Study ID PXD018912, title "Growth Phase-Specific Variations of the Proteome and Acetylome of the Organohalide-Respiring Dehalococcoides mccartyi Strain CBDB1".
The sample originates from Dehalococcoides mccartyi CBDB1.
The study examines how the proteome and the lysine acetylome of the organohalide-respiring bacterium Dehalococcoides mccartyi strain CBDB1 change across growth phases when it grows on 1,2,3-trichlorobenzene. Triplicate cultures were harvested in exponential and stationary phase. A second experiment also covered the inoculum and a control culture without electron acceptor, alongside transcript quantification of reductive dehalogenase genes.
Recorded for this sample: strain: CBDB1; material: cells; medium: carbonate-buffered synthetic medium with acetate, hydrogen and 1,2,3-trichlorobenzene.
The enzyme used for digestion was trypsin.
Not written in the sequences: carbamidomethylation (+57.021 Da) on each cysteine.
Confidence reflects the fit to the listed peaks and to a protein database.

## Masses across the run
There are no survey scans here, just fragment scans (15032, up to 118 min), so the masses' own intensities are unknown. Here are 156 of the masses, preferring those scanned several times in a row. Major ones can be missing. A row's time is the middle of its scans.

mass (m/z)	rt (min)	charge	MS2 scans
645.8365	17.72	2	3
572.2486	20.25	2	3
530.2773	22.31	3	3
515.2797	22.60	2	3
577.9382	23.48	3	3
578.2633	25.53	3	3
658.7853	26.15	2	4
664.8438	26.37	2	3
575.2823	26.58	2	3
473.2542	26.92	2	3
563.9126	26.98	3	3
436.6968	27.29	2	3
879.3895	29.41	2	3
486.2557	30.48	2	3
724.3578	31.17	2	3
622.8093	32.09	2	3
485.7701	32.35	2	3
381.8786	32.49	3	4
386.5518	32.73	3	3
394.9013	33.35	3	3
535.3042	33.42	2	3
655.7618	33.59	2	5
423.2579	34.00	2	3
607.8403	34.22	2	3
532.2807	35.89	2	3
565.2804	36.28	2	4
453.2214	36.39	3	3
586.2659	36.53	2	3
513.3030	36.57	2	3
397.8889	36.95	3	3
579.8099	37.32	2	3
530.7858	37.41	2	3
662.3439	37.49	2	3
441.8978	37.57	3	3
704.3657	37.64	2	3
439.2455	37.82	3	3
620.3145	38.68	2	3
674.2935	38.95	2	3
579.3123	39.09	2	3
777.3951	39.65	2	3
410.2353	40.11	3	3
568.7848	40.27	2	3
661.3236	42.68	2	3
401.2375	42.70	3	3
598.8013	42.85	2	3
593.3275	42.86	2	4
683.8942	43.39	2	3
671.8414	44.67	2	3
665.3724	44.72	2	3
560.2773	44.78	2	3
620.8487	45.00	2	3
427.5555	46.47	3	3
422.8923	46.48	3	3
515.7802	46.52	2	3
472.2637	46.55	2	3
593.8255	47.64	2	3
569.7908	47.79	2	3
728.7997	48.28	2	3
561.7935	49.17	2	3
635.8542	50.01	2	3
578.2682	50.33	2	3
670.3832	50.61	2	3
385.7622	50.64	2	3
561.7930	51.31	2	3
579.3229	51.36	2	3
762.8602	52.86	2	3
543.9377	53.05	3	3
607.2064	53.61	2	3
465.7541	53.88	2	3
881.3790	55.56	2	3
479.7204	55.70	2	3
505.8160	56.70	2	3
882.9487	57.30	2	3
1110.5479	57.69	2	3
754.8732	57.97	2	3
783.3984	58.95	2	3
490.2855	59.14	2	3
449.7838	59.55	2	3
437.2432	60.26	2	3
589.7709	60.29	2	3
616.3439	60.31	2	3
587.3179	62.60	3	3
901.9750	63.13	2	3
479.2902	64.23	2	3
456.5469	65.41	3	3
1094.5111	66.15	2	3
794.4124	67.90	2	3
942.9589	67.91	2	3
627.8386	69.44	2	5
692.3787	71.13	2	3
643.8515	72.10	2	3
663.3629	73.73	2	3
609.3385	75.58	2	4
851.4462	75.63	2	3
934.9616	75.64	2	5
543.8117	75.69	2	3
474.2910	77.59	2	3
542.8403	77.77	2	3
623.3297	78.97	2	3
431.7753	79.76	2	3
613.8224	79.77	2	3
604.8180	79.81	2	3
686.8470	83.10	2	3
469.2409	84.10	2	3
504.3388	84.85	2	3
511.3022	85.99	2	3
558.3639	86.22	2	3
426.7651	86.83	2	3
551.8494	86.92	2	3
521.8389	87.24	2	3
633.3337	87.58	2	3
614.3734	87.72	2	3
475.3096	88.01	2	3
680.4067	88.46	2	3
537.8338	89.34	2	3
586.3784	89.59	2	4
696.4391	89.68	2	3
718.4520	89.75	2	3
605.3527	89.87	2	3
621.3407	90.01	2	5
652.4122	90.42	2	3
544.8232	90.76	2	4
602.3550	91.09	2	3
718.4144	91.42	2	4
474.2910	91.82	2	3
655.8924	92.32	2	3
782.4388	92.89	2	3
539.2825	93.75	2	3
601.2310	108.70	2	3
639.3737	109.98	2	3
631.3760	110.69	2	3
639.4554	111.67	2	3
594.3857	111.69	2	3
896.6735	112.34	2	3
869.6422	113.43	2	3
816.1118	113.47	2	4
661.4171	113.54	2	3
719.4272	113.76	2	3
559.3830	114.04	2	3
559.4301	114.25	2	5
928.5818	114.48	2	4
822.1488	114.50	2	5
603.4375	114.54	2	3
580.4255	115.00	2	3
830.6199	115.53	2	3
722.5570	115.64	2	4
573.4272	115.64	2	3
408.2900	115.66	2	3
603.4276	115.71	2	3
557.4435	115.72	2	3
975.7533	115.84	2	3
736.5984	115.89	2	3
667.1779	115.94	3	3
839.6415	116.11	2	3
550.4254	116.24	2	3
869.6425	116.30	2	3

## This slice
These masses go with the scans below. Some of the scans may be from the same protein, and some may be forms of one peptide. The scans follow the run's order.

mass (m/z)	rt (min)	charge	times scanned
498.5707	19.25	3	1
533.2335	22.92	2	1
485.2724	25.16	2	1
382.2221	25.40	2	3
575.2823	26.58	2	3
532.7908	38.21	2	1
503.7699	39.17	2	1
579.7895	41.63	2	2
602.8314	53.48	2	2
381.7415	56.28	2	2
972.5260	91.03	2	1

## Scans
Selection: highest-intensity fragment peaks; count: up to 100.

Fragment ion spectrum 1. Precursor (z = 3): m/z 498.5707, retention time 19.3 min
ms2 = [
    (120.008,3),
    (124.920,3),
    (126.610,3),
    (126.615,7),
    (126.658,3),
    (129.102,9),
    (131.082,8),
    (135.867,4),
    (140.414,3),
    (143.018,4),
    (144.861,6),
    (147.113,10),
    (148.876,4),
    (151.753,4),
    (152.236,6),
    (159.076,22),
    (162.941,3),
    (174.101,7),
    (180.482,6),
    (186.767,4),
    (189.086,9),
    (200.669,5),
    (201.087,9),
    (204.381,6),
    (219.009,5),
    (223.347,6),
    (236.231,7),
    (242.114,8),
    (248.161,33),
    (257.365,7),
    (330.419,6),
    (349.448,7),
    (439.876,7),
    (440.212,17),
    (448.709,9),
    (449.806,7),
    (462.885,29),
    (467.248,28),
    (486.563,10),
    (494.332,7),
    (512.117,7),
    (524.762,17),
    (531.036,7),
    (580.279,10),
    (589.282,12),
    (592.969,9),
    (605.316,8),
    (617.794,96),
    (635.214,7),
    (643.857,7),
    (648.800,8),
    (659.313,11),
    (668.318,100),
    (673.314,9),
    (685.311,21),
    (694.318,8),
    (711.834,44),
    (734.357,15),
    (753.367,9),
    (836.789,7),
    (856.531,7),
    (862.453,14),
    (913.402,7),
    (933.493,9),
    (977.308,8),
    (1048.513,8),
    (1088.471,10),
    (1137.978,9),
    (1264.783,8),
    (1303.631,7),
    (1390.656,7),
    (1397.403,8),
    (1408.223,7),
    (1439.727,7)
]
Plausible peptides:
* ASTGEDAKEEVETK, probability 99%
Protein: Sec-independent protein translocase protein TatA (tatA, Q3ZW47)
Interpreted peaks: y12++ (668.318), y11++ (617.794), y13++ (711.834), y2 (248.161), y8++ (467.248), b2 (159.076), y9++ (524.762), y6 (734.357), y7 (862.453), y10++ (589.282), y12-H2O++ (659.313), y10-H2O++ (580.279), y1 (147.113), y1-H2O (129.102), internal ST (189.086), y8 (933.493), y9 (1048.513), a2 (131.082), y5 (605.316), b3-H2O (242.114)

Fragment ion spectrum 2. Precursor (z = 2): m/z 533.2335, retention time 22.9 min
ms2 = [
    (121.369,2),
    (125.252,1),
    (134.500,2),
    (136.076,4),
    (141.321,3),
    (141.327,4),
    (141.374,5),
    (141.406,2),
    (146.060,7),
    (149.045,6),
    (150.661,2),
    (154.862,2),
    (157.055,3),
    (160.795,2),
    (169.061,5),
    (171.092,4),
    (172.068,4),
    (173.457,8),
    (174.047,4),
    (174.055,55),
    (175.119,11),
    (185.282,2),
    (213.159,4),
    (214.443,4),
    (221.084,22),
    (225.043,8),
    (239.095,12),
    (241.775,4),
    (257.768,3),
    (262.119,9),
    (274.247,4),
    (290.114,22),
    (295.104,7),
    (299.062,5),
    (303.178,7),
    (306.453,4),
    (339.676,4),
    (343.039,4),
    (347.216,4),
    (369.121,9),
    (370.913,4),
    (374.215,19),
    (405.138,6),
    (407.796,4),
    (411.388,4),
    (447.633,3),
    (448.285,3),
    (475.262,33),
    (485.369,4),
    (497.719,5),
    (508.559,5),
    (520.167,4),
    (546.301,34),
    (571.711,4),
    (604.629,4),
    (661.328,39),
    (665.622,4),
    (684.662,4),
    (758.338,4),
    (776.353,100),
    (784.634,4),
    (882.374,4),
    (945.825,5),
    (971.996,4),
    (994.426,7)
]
Plausible peptides:
* AW(diox)DDATAQR, probability 90%
Protein: SAM-dependent methyltransferase (cbdbA1465, A0A916P5J9)
Interpreted peaks: y7 (776.353), y6 (661.328), y5 (546.301), y4 (475.262), b2 (290.114), y3 (374.215), y1 (175.119), a2 (262.119), y2 (303.178), y8 (994.426), b3 (405.138), y8++ (497.719), y7-H2O (758.338), b4 (520.167)

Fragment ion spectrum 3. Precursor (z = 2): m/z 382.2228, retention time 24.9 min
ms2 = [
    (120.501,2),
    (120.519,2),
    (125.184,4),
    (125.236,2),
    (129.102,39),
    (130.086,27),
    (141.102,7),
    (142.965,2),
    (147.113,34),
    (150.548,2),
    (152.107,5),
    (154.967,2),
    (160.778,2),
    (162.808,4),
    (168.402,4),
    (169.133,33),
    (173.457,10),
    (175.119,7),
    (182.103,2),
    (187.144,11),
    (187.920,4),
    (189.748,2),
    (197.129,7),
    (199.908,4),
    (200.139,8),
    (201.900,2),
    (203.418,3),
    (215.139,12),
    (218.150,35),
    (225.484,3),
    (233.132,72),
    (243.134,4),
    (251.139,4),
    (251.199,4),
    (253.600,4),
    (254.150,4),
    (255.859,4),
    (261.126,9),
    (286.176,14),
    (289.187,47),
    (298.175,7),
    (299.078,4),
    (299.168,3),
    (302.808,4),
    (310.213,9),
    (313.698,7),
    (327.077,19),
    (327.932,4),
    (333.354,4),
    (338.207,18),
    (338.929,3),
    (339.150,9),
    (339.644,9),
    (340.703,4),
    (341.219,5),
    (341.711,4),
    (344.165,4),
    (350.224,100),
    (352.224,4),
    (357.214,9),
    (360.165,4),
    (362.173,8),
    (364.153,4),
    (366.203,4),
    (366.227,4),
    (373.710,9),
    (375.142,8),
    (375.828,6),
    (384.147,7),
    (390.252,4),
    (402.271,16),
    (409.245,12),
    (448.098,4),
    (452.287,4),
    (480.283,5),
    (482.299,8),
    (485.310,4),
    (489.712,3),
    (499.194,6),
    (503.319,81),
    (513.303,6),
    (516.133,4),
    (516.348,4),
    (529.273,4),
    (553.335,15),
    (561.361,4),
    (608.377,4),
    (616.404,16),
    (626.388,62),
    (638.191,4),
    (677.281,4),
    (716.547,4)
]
Plausible peptides:
* M(ox)ITLAAK, probability 99%
Protein: SAM-dependent methyltransferase (cbdbA1465, A0A916P5J9)
Interpreted peaks: parent-CH4SO++ (350.224), y5 (503.319), a2 (233.132), y3 (289.187), y1-H2O (129.102), y2 (218.150), y1 (147.113), y1-NH3 (130.086), y4 (402.271), y6 (616.404), b6-CH4SO (553.335), internal TLA (286.176), internal TLAA (357.214), b2 (261.126), parent-NH3++ (373.710), b5-CH4SO (482.299), y2-H2O (200.139), b3 (362.173), b2-CH4SO (197.129), b3-CH4SO (298.175), y5-H2O (485.310), b3-H2O (344.165)

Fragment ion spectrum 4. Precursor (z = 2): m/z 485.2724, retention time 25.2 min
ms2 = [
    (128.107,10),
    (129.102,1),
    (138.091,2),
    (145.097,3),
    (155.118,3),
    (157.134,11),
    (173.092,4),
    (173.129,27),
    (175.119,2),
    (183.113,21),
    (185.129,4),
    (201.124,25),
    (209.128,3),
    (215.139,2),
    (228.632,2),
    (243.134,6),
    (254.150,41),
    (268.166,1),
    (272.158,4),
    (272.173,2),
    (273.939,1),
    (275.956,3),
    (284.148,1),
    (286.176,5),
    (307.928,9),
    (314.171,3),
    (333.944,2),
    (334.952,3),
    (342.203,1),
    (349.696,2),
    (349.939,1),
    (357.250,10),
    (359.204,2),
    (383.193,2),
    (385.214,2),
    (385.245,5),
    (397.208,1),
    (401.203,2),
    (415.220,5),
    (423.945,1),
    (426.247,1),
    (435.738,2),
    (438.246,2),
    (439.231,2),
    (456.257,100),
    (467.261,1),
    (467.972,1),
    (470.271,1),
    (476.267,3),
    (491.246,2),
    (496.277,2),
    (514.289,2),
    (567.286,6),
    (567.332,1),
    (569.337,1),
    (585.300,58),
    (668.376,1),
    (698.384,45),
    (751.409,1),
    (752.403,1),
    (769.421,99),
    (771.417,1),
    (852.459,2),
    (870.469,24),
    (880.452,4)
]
Plausible peptides:
* VTAIEPSPR, probability 99%
Protein: SAM-dependent methyltransferase (cbdbA1465, A0A916P5J9)
Interpreted peaks: y4 (456.257), y7 (769.421), y5 (585.300), b3-H2O (254.150), a2 (173.129), b2 (201.124), y8 (870.469), b2-H2O (183.113), internal AI-CO (157.134), a4 (357.250), internal IE (243.134), y5-H2O (567.286), internal TAIE (415.220), b4 (385.245), internal TAI (286.176), internal AI (185.129), b3 (272.158), internal TA (173.092), internal TA-CO (145.097), internal AIE (314.171), parent-H2O++ (476.267), internal IE-CO (215.139), y3 (359.204), y2 (272.173), y6++ (349.696), b5 (514.289), b5-H2O (496.277), y8++ (435.738), y4-H2O (438.246), y4++ (228.632), y1 (175.119), y4-NH3 (439.231), y8-H2O (852.459), y7++ (385.214), y5-H2O++ (284.148), internal TAI-H2O (268.166), y7-H2O (751.409)

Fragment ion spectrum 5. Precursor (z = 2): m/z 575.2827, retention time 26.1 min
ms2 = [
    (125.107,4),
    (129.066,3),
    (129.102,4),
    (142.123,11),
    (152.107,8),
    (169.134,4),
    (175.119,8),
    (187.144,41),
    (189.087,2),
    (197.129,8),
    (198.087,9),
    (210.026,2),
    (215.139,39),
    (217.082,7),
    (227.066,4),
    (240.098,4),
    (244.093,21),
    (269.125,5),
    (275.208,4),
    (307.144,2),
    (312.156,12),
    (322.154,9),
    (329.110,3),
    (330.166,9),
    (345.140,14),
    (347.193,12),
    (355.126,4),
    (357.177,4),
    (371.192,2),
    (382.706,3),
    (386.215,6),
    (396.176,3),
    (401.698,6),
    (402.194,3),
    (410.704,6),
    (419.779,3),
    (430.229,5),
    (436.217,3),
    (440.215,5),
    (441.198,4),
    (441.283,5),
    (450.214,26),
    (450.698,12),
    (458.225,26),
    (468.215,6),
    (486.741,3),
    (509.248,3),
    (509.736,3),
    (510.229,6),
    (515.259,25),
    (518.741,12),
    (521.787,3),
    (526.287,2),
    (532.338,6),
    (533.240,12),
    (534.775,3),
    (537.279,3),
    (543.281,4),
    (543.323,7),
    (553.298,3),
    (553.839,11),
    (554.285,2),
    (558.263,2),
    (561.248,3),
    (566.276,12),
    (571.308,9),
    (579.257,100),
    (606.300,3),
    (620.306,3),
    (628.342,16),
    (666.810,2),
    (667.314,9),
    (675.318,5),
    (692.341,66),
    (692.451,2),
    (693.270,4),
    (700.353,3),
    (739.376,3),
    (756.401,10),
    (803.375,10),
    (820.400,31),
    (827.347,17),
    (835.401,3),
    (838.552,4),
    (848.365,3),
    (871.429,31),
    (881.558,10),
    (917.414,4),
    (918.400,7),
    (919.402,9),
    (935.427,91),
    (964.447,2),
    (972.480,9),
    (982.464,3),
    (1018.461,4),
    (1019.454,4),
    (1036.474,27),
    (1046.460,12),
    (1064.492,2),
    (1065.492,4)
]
Plausible peptides:
* LTDQIEQM(ox)R, probability 85%
* LTDQLEQM(ox)R, probability 15%
Leucine and isoleucine cannot be told apart here.
Protein: DnaK suppressor protein (cbdbA1326, A0A916KNK1)
Interpreted peaks for the first candidate: y4 (579.257), y7 (935.427), y5 (692.341), a2 (187.144), b2 (215.139), y6 (820.400), y7-CH4SO (871.429), y8 (1036.474), y3 (450.214), b4 (458.225), y4-CH4SO (515.259), internal DQ (244.093), y5-CH4SO (628.342), internal TDQ (345.140), b3-H2O (312.156), parent-H2O++ (566.276), y8++ (518.741), y6-CH4SO (756.401), y6-NH3 (803.375), y2 (322.154), y8-CH4SO (972.480), b5 (571.308), b3 (330.166), b2-H2O (197.129), y1 (175.119), y7-NH3 (918.400), internal TD (217.082), y8-NH3++ (510.229), y7++ (468.215), y6++ (410.704), y3-CH4SO (386.215), y6-H2O++ (401.698), a4 (430.229), y5-NH3 (675.318), b4-H2O (440.215), b4-NH3 (441.198), internal DQI (357.177), y8-NH3 (1019.454), y7-H2O (917.414), y8-H2O (1018.461), parent-CH4SO++ (543.281), y6-NH3++ (402.194), b5-H2O (553.298), y7-CH4SO++ (436.217), y4-H2O (561.248), y8-CH4SO++ (486.741), y8-H2O++ (509.736), b6 (700.353), internal TD-CO (189.087), b5-NH3 (554.285), internal QIE (371.192)

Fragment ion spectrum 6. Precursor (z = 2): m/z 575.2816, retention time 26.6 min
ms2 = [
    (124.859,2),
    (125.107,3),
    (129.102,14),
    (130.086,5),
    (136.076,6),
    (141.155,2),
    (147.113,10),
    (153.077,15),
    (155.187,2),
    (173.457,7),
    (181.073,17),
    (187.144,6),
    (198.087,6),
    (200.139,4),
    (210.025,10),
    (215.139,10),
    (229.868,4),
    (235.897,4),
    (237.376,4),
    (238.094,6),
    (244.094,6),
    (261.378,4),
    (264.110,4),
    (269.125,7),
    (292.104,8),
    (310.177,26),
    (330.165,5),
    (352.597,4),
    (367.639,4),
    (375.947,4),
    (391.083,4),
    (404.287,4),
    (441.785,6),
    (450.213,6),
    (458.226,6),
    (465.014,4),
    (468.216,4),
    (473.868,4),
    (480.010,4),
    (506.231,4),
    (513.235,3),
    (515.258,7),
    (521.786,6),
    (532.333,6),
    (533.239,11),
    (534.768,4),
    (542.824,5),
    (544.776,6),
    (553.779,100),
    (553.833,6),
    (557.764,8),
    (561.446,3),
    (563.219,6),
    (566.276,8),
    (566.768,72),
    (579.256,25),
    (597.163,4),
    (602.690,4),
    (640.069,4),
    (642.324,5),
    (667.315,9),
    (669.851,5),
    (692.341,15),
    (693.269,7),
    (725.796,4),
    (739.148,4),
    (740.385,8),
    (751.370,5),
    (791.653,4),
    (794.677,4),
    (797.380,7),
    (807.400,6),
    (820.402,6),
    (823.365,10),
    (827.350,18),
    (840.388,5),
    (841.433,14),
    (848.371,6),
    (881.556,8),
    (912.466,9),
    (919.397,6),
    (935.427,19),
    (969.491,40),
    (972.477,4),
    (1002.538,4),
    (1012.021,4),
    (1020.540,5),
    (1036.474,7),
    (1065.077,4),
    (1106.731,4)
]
The same precursor as scan 5. The peaks in common include that scan's b4, y3, y4, y5, y6, y7, y7++ and y8.
Plausible peptides:
* LTDQIEQM(ox)R, probability 85%
* LTDQLEQM(ox)R, probability 15%
Leucine and isoleucine cannot be told apart here.
Protein: DnaK suppressor protein (cbdbA1326, A0A916KNK1)
Interpreted peaks for the first candidate: parent-NH3++ (566.768), y4 (579.256), y7 (935.427), y5 (692.341), b2 (215.139), parent-H2O++ (566.276), y4-CH4SO (515.258), y8 (1036.474), y3 (450.213), y6 (820.402), a2 (187.144), b4 (458.226), b3 (330.165), y7++ (468.216), y8-CH4SO (972.477)

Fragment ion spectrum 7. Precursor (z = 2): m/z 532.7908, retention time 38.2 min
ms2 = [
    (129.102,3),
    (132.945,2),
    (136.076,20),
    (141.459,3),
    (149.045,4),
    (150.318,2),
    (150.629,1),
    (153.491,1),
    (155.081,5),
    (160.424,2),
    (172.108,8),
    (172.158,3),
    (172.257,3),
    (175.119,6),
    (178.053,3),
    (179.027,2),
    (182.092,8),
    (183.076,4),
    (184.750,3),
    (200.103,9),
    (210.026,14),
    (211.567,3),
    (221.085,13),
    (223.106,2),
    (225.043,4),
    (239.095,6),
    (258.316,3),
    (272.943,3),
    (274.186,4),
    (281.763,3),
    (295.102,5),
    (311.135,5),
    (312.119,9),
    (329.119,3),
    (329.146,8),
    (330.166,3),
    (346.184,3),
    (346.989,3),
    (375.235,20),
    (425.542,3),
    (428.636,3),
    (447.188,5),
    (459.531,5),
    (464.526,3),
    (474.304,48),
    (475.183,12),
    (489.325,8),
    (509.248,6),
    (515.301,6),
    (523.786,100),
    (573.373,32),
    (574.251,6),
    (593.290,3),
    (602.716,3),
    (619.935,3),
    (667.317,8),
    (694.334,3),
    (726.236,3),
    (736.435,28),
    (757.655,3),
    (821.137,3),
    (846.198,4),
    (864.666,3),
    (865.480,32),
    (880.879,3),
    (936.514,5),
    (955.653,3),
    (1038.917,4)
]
Plausible peptides:
* QAEYVVTVR, probability 99%
Protein: DUF2344 domain-containing protein (cbdbA1388, A0A916KN36)
Interpreted peaks: parent-H2O++ (523.786), y4 (474.304), y7 (865.480), y5 (573.373), y6 (736.435), Imm-Y (136.076), y3 (375.235), b4-NH3 (475.183), b2 (200.103), b3-NH3 (312.119), b2-H2O (182.092), b3 (329.146), a2 (172.108), y1 (175.119), b5-NH3 (574.251), y8 (936.514), b3-H2O (311.135), y2 (274.186), b2-NH3 (183.076)

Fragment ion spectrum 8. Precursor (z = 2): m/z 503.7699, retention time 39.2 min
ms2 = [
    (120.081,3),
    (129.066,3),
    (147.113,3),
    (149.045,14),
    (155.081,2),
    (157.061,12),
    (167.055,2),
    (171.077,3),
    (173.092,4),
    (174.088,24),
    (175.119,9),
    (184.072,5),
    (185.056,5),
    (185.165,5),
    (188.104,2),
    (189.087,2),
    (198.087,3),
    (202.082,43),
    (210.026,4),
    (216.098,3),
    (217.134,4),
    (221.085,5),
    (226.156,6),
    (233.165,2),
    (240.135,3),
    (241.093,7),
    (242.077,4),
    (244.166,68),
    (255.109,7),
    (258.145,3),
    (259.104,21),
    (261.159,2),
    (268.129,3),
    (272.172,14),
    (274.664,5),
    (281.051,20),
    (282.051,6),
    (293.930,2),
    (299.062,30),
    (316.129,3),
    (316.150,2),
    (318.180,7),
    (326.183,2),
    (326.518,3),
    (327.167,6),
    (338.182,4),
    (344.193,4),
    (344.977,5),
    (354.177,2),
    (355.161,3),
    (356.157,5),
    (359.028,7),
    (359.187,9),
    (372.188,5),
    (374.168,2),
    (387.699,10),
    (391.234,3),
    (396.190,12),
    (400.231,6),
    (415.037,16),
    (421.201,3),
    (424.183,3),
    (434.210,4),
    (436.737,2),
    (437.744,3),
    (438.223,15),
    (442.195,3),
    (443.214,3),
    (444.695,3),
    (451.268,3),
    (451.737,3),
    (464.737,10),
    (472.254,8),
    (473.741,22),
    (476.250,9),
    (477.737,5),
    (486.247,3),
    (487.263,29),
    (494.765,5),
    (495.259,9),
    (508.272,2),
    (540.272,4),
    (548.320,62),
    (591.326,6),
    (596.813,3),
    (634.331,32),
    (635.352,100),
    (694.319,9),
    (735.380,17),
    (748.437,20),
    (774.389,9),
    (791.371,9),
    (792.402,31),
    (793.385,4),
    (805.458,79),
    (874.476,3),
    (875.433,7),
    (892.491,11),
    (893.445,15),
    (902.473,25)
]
Plausible peptides:
* NSGLSPIYR, probability 99%
Protein: DnaK suppressor protein (cbdbA1326, A0A916KNK1)
Interpreted peaks: y5 (635.352), y7 (805.458), y4 (548.320), b2 (202.082), a2 (174.088), b3 (259.104), y6 (748.437), y8 (892.491), y1 (175.119), parent-NH3++ (495.259), y5++ (318.180), b3-H2O (241.093), b2-NH3 (185.056), y4++ (274.664), b4 (372.188), parent-H2O++ (494.765), b2-H2O (184.072), b3-NH3 (242.077), a4 (344.193), y2 (338.182), y8-H2O++ (437.744), y3 (451.268), internal SGL (258.145), b5-NH3 (442.195), b4-NH3 (355.161), internal SGL-H2O (240.135), y8-H2O (874.476), b4-H2O (354.177)

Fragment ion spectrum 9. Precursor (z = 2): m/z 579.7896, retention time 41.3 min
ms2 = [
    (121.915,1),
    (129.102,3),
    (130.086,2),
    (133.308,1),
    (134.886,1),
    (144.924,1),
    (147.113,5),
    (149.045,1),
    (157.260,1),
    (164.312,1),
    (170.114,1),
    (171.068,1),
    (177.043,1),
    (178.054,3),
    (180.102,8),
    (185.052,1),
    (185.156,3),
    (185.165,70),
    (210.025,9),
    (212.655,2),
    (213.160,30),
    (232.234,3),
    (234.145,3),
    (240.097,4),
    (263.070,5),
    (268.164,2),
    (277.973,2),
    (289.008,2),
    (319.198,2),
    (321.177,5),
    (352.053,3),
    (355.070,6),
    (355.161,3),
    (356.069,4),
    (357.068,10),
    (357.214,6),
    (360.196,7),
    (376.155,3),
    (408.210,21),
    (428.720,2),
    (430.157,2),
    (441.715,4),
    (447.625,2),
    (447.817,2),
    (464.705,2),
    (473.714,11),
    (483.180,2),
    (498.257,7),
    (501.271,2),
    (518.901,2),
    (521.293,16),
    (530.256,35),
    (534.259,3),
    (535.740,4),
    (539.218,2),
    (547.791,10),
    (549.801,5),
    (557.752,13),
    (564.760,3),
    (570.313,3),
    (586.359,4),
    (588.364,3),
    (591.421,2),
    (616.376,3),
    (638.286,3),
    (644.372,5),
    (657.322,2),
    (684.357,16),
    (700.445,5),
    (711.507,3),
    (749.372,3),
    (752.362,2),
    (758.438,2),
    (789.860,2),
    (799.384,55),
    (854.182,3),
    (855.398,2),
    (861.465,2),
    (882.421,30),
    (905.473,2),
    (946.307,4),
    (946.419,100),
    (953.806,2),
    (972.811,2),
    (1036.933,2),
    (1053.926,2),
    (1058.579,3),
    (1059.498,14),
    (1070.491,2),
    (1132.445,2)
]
Plausible peptides:
* VLM(ox)DYISSSK, probability 99%
Protein: Large ribosomal subunit protein uL10 (rplJ, Q3ZXX9)
Interpreted peaks: y8 (946.419), a2 (185.165), y7 (799.384), y9++ (530.256), b2 (213.160), y8-CH4SO (882.421), y4 (408.210), y6 (684.357), y5 (521.293), y9 (1059.498), y8++ (473.714), parent-CH4SO++ (547.791), b3 (360.196), y9-CH4SO++ (498.257), internal M(ox)D (263.070), y1 (147.113), y3 (321.177), y8-CH4SO++ (441.715), b5 (638.286), y1-H2O (129.102), y2 (234.145), internal LM(ox)D (376.155), internal LM(ox)DY (539.218), y8-H2O++ (464.705), y1-NH3 (130.086)

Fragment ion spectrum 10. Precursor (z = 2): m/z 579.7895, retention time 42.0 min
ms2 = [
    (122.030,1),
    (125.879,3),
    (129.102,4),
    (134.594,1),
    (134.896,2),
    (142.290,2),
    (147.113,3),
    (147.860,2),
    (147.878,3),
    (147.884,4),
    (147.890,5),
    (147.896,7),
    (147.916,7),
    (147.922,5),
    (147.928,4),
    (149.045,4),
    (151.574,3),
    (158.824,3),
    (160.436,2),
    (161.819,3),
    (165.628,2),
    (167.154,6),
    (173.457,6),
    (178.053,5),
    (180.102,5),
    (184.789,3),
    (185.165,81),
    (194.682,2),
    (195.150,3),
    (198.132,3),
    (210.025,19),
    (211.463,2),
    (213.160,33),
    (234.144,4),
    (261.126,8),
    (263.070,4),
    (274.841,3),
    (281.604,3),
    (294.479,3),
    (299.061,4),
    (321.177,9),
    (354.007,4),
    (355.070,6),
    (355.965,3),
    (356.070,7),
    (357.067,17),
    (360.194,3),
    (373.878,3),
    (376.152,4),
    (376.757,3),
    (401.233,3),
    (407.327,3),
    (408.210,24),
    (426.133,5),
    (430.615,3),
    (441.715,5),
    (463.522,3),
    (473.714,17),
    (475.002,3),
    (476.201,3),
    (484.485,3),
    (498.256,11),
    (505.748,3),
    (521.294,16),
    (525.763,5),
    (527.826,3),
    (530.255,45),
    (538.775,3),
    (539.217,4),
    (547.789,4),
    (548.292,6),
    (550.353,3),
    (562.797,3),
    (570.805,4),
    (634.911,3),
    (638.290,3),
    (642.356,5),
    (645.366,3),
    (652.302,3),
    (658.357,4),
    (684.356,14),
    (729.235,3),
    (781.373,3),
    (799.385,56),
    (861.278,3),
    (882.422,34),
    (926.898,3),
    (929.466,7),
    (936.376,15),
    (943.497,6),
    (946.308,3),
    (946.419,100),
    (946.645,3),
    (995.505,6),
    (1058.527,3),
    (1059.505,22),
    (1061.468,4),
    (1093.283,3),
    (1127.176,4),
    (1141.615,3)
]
Same precursor as scan 9. Shared peaks include that scan's y4, y5, y6, y7, y8, y8++, y9 and y9++.
Plausible peptides:
* VLM(ox)DYISSSK, probability 99%
Protein: Large ribosomal subunit protein uL10 (rplJ, Q3ZXX9)
Interpreted peaks: y8 (946.419), a2 (185.165), y7 (799.385), y9++ (530.255), y8-CH4SO (882.422), b2 (213.160), y4 (408.210), y9 (1059.505), y8++ (473.714), y5 (521.294), y6 (684.356), y9-CH4SO++ (498.256), y3 (321.177), internal LM(ox) (261.126), y9-CH4SO (995.505), internal M(ox)DY (426.133), y8-CH4SO++ (441.715), y2 (234.144), parent-CH4SO++ (547.789), internal LM(ox)DY (539.217), y1-H2O (129.102), internal LM(ox)D (376.152), internal M(ox)D (263.070), b3 (360.194), b5 (638.290), y7-H2O (781.373), y1 (147.113), b2-H2O (195.150)

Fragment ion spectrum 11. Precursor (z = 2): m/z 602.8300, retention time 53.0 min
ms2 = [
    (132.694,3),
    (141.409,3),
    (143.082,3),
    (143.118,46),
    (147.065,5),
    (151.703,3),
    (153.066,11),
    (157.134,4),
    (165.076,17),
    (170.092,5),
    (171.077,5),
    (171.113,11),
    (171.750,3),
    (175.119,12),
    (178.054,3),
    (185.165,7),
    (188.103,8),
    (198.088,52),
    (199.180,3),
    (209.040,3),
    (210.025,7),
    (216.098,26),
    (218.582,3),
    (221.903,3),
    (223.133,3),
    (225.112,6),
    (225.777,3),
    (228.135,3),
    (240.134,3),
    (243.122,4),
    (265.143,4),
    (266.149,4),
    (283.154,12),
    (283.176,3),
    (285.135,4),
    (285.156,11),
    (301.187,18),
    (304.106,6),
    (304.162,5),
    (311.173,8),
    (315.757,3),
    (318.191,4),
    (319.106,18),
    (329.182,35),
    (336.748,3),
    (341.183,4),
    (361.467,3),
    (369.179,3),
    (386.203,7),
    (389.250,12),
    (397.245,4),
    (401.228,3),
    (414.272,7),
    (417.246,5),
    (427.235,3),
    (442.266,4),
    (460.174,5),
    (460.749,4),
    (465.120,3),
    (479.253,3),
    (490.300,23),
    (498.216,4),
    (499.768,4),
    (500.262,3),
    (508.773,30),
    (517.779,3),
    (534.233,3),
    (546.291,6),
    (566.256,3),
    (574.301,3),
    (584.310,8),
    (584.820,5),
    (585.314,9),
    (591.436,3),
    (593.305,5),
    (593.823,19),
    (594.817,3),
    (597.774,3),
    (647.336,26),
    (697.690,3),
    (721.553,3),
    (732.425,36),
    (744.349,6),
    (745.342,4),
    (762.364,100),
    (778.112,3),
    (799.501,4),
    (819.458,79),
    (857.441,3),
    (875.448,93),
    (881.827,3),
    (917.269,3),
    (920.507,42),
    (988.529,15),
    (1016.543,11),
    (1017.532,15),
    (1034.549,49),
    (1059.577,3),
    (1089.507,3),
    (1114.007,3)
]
Plausible peptides:
* GINTSELTTIR, probability 99%
Protein: Large ribosomal subunit protein uL10 (rplJ, Q3ZXX9)
Interpreted peaks: y7 (819.458), y9 (1034.549), a2 (143.118), y8 (920.507), y6 (732.425), y9-H2O++ (508.773), y4 (490.300), parent-H2O++ (593.823), y9-NH3 (1017.532), y1 (175.119), y3 (389.250), y9-H2O (1016.543), b2 (171.113), b3 (285.156), b4 (386.203), y9++ (517.779), b4-NH3 (369.179), y7-H2O++ (401.228)
Likely also present: GSALIDTELER (2+), giving b3 (216.098), y2 (304.162), b4 (329.182), y3 (417.246), b5 (442.266), y4 (546.291), y5 (647.336), y6 (762.364), y7 (875.448), y8 (988.529)

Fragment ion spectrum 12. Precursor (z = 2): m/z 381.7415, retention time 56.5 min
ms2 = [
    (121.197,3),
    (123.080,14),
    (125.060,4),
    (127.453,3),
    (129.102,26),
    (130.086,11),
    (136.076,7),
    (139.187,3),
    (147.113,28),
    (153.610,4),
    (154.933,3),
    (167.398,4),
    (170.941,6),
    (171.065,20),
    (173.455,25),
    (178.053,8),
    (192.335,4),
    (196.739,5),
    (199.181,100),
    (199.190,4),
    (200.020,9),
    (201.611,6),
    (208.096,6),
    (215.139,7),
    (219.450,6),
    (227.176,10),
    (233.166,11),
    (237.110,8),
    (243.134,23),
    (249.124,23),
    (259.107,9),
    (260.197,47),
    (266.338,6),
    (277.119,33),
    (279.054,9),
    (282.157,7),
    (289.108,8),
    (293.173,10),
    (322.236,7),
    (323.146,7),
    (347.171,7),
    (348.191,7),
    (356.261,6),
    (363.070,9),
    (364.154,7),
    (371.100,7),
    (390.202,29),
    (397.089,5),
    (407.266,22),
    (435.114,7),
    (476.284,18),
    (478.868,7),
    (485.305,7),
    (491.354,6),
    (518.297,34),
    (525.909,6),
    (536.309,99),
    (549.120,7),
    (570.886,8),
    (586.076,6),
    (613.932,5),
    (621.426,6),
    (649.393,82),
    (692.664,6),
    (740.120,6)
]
Plausible peptides: no reliable match

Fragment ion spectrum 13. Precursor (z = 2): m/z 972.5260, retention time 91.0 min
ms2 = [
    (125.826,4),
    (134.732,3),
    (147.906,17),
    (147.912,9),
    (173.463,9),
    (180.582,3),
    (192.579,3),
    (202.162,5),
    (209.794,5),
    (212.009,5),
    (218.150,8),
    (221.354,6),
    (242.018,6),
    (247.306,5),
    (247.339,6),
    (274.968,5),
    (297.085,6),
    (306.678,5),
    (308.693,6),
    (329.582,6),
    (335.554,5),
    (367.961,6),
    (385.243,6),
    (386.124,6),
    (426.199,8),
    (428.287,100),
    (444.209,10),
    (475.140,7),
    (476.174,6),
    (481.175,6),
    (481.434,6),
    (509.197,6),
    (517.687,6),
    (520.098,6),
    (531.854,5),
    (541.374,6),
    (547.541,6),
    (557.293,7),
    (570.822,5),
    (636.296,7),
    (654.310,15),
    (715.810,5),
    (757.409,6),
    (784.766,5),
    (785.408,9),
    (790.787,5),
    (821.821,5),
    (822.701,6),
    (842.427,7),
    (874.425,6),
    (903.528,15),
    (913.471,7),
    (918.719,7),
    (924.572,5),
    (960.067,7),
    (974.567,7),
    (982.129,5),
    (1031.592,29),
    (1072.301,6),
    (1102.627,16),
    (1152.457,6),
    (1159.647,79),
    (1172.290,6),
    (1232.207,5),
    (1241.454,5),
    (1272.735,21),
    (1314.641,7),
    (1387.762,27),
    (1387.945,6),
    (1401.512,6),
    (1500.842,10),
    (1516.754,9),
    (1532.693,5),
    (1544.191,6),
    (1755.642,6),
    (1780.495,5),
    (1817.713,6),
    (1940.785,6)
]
Plausible peptides:
* GGESLLDIGAGAGSFAIPLAK, probability 99%
Protein: SAM-dependent methyltransferase (cbdbA1465, A0A916P5J9)
Interpreted peaks: y4 (428.287), y13 (1159.647), y11 (1031.592), y15 (1387.762), y14 (1272.735), y12 (1102.627), b7-H2O (654.310), y9 (903.528), y16 (1500.842), b5 (444.209), b8 (785.408), b17 (1516.754), y2 (218.150), b5-H2O (426.199), y10 (974.567), b9 (842.427), b6 (557.293), b10 (913.471), b15-H2O (1314.641), y5 (541.374), a8 (757.409)

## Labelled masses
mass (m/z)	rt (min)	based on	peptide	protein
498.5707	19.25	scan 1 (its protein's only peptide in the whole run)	ASTGEDAKEEVETK	tatA (rests on one peptide)
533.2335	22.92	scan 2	AW(diox)DDATAQR	SAM-dependent methyltransferase (A0A916P5J9)
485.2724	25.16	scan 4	VTAIEPSPR	SAM-dependent methyltransferase (A0A916P5J9)
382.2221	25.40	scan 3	M(ox)ITLAAK	SAM-dependent methyltransferase (A0A916P5J9)
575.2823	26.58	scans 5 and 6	LTDQIEQM(ox)R	DnaK suppressor protein (A0A916KNK1)
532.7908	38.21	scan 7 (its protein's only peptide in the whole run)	QAEYVVTVR	DUF2344 domain-containing protein (A0A916KN36) (rests on one peptide)
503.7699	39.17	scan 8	NSGLSPIYR	DnaK suppressor protein (A0A916KNK1)
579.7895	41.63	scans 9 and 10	VLM(ox)DYISSSK	rplJ
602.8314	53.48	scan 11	GINTSELTTIR	rplJ
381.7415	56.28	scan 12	not assigned	-
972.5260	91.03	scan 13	GGESLLDIGAGAGSFAIPLAK	SAM-dependent methyltransferase (A0A916P5J9)

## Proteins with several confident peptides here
- Scans 2, 3, 4 and 13: 4 peptides of SAM-dependent methyltransferase (cbdbA1465, A0A916P5J9). These scans cover residues 13-21, 67-87, 92-100 and 156-162 of its 273 residues.
- Scans 5, 6 and 8: 2 peptides of DnaK suppressor protein (cbdbA1326, A0A916KNK1). These scans cover residues 6-14 and 24-32 of its 123 residues.
- Scans 9, 10 and 11: 2 peptides of Large ribosomal subunit protein uL10 (rplJ, Q3ZXX9). These scans cover residues 33-43 and 96-105 of its 176 residues.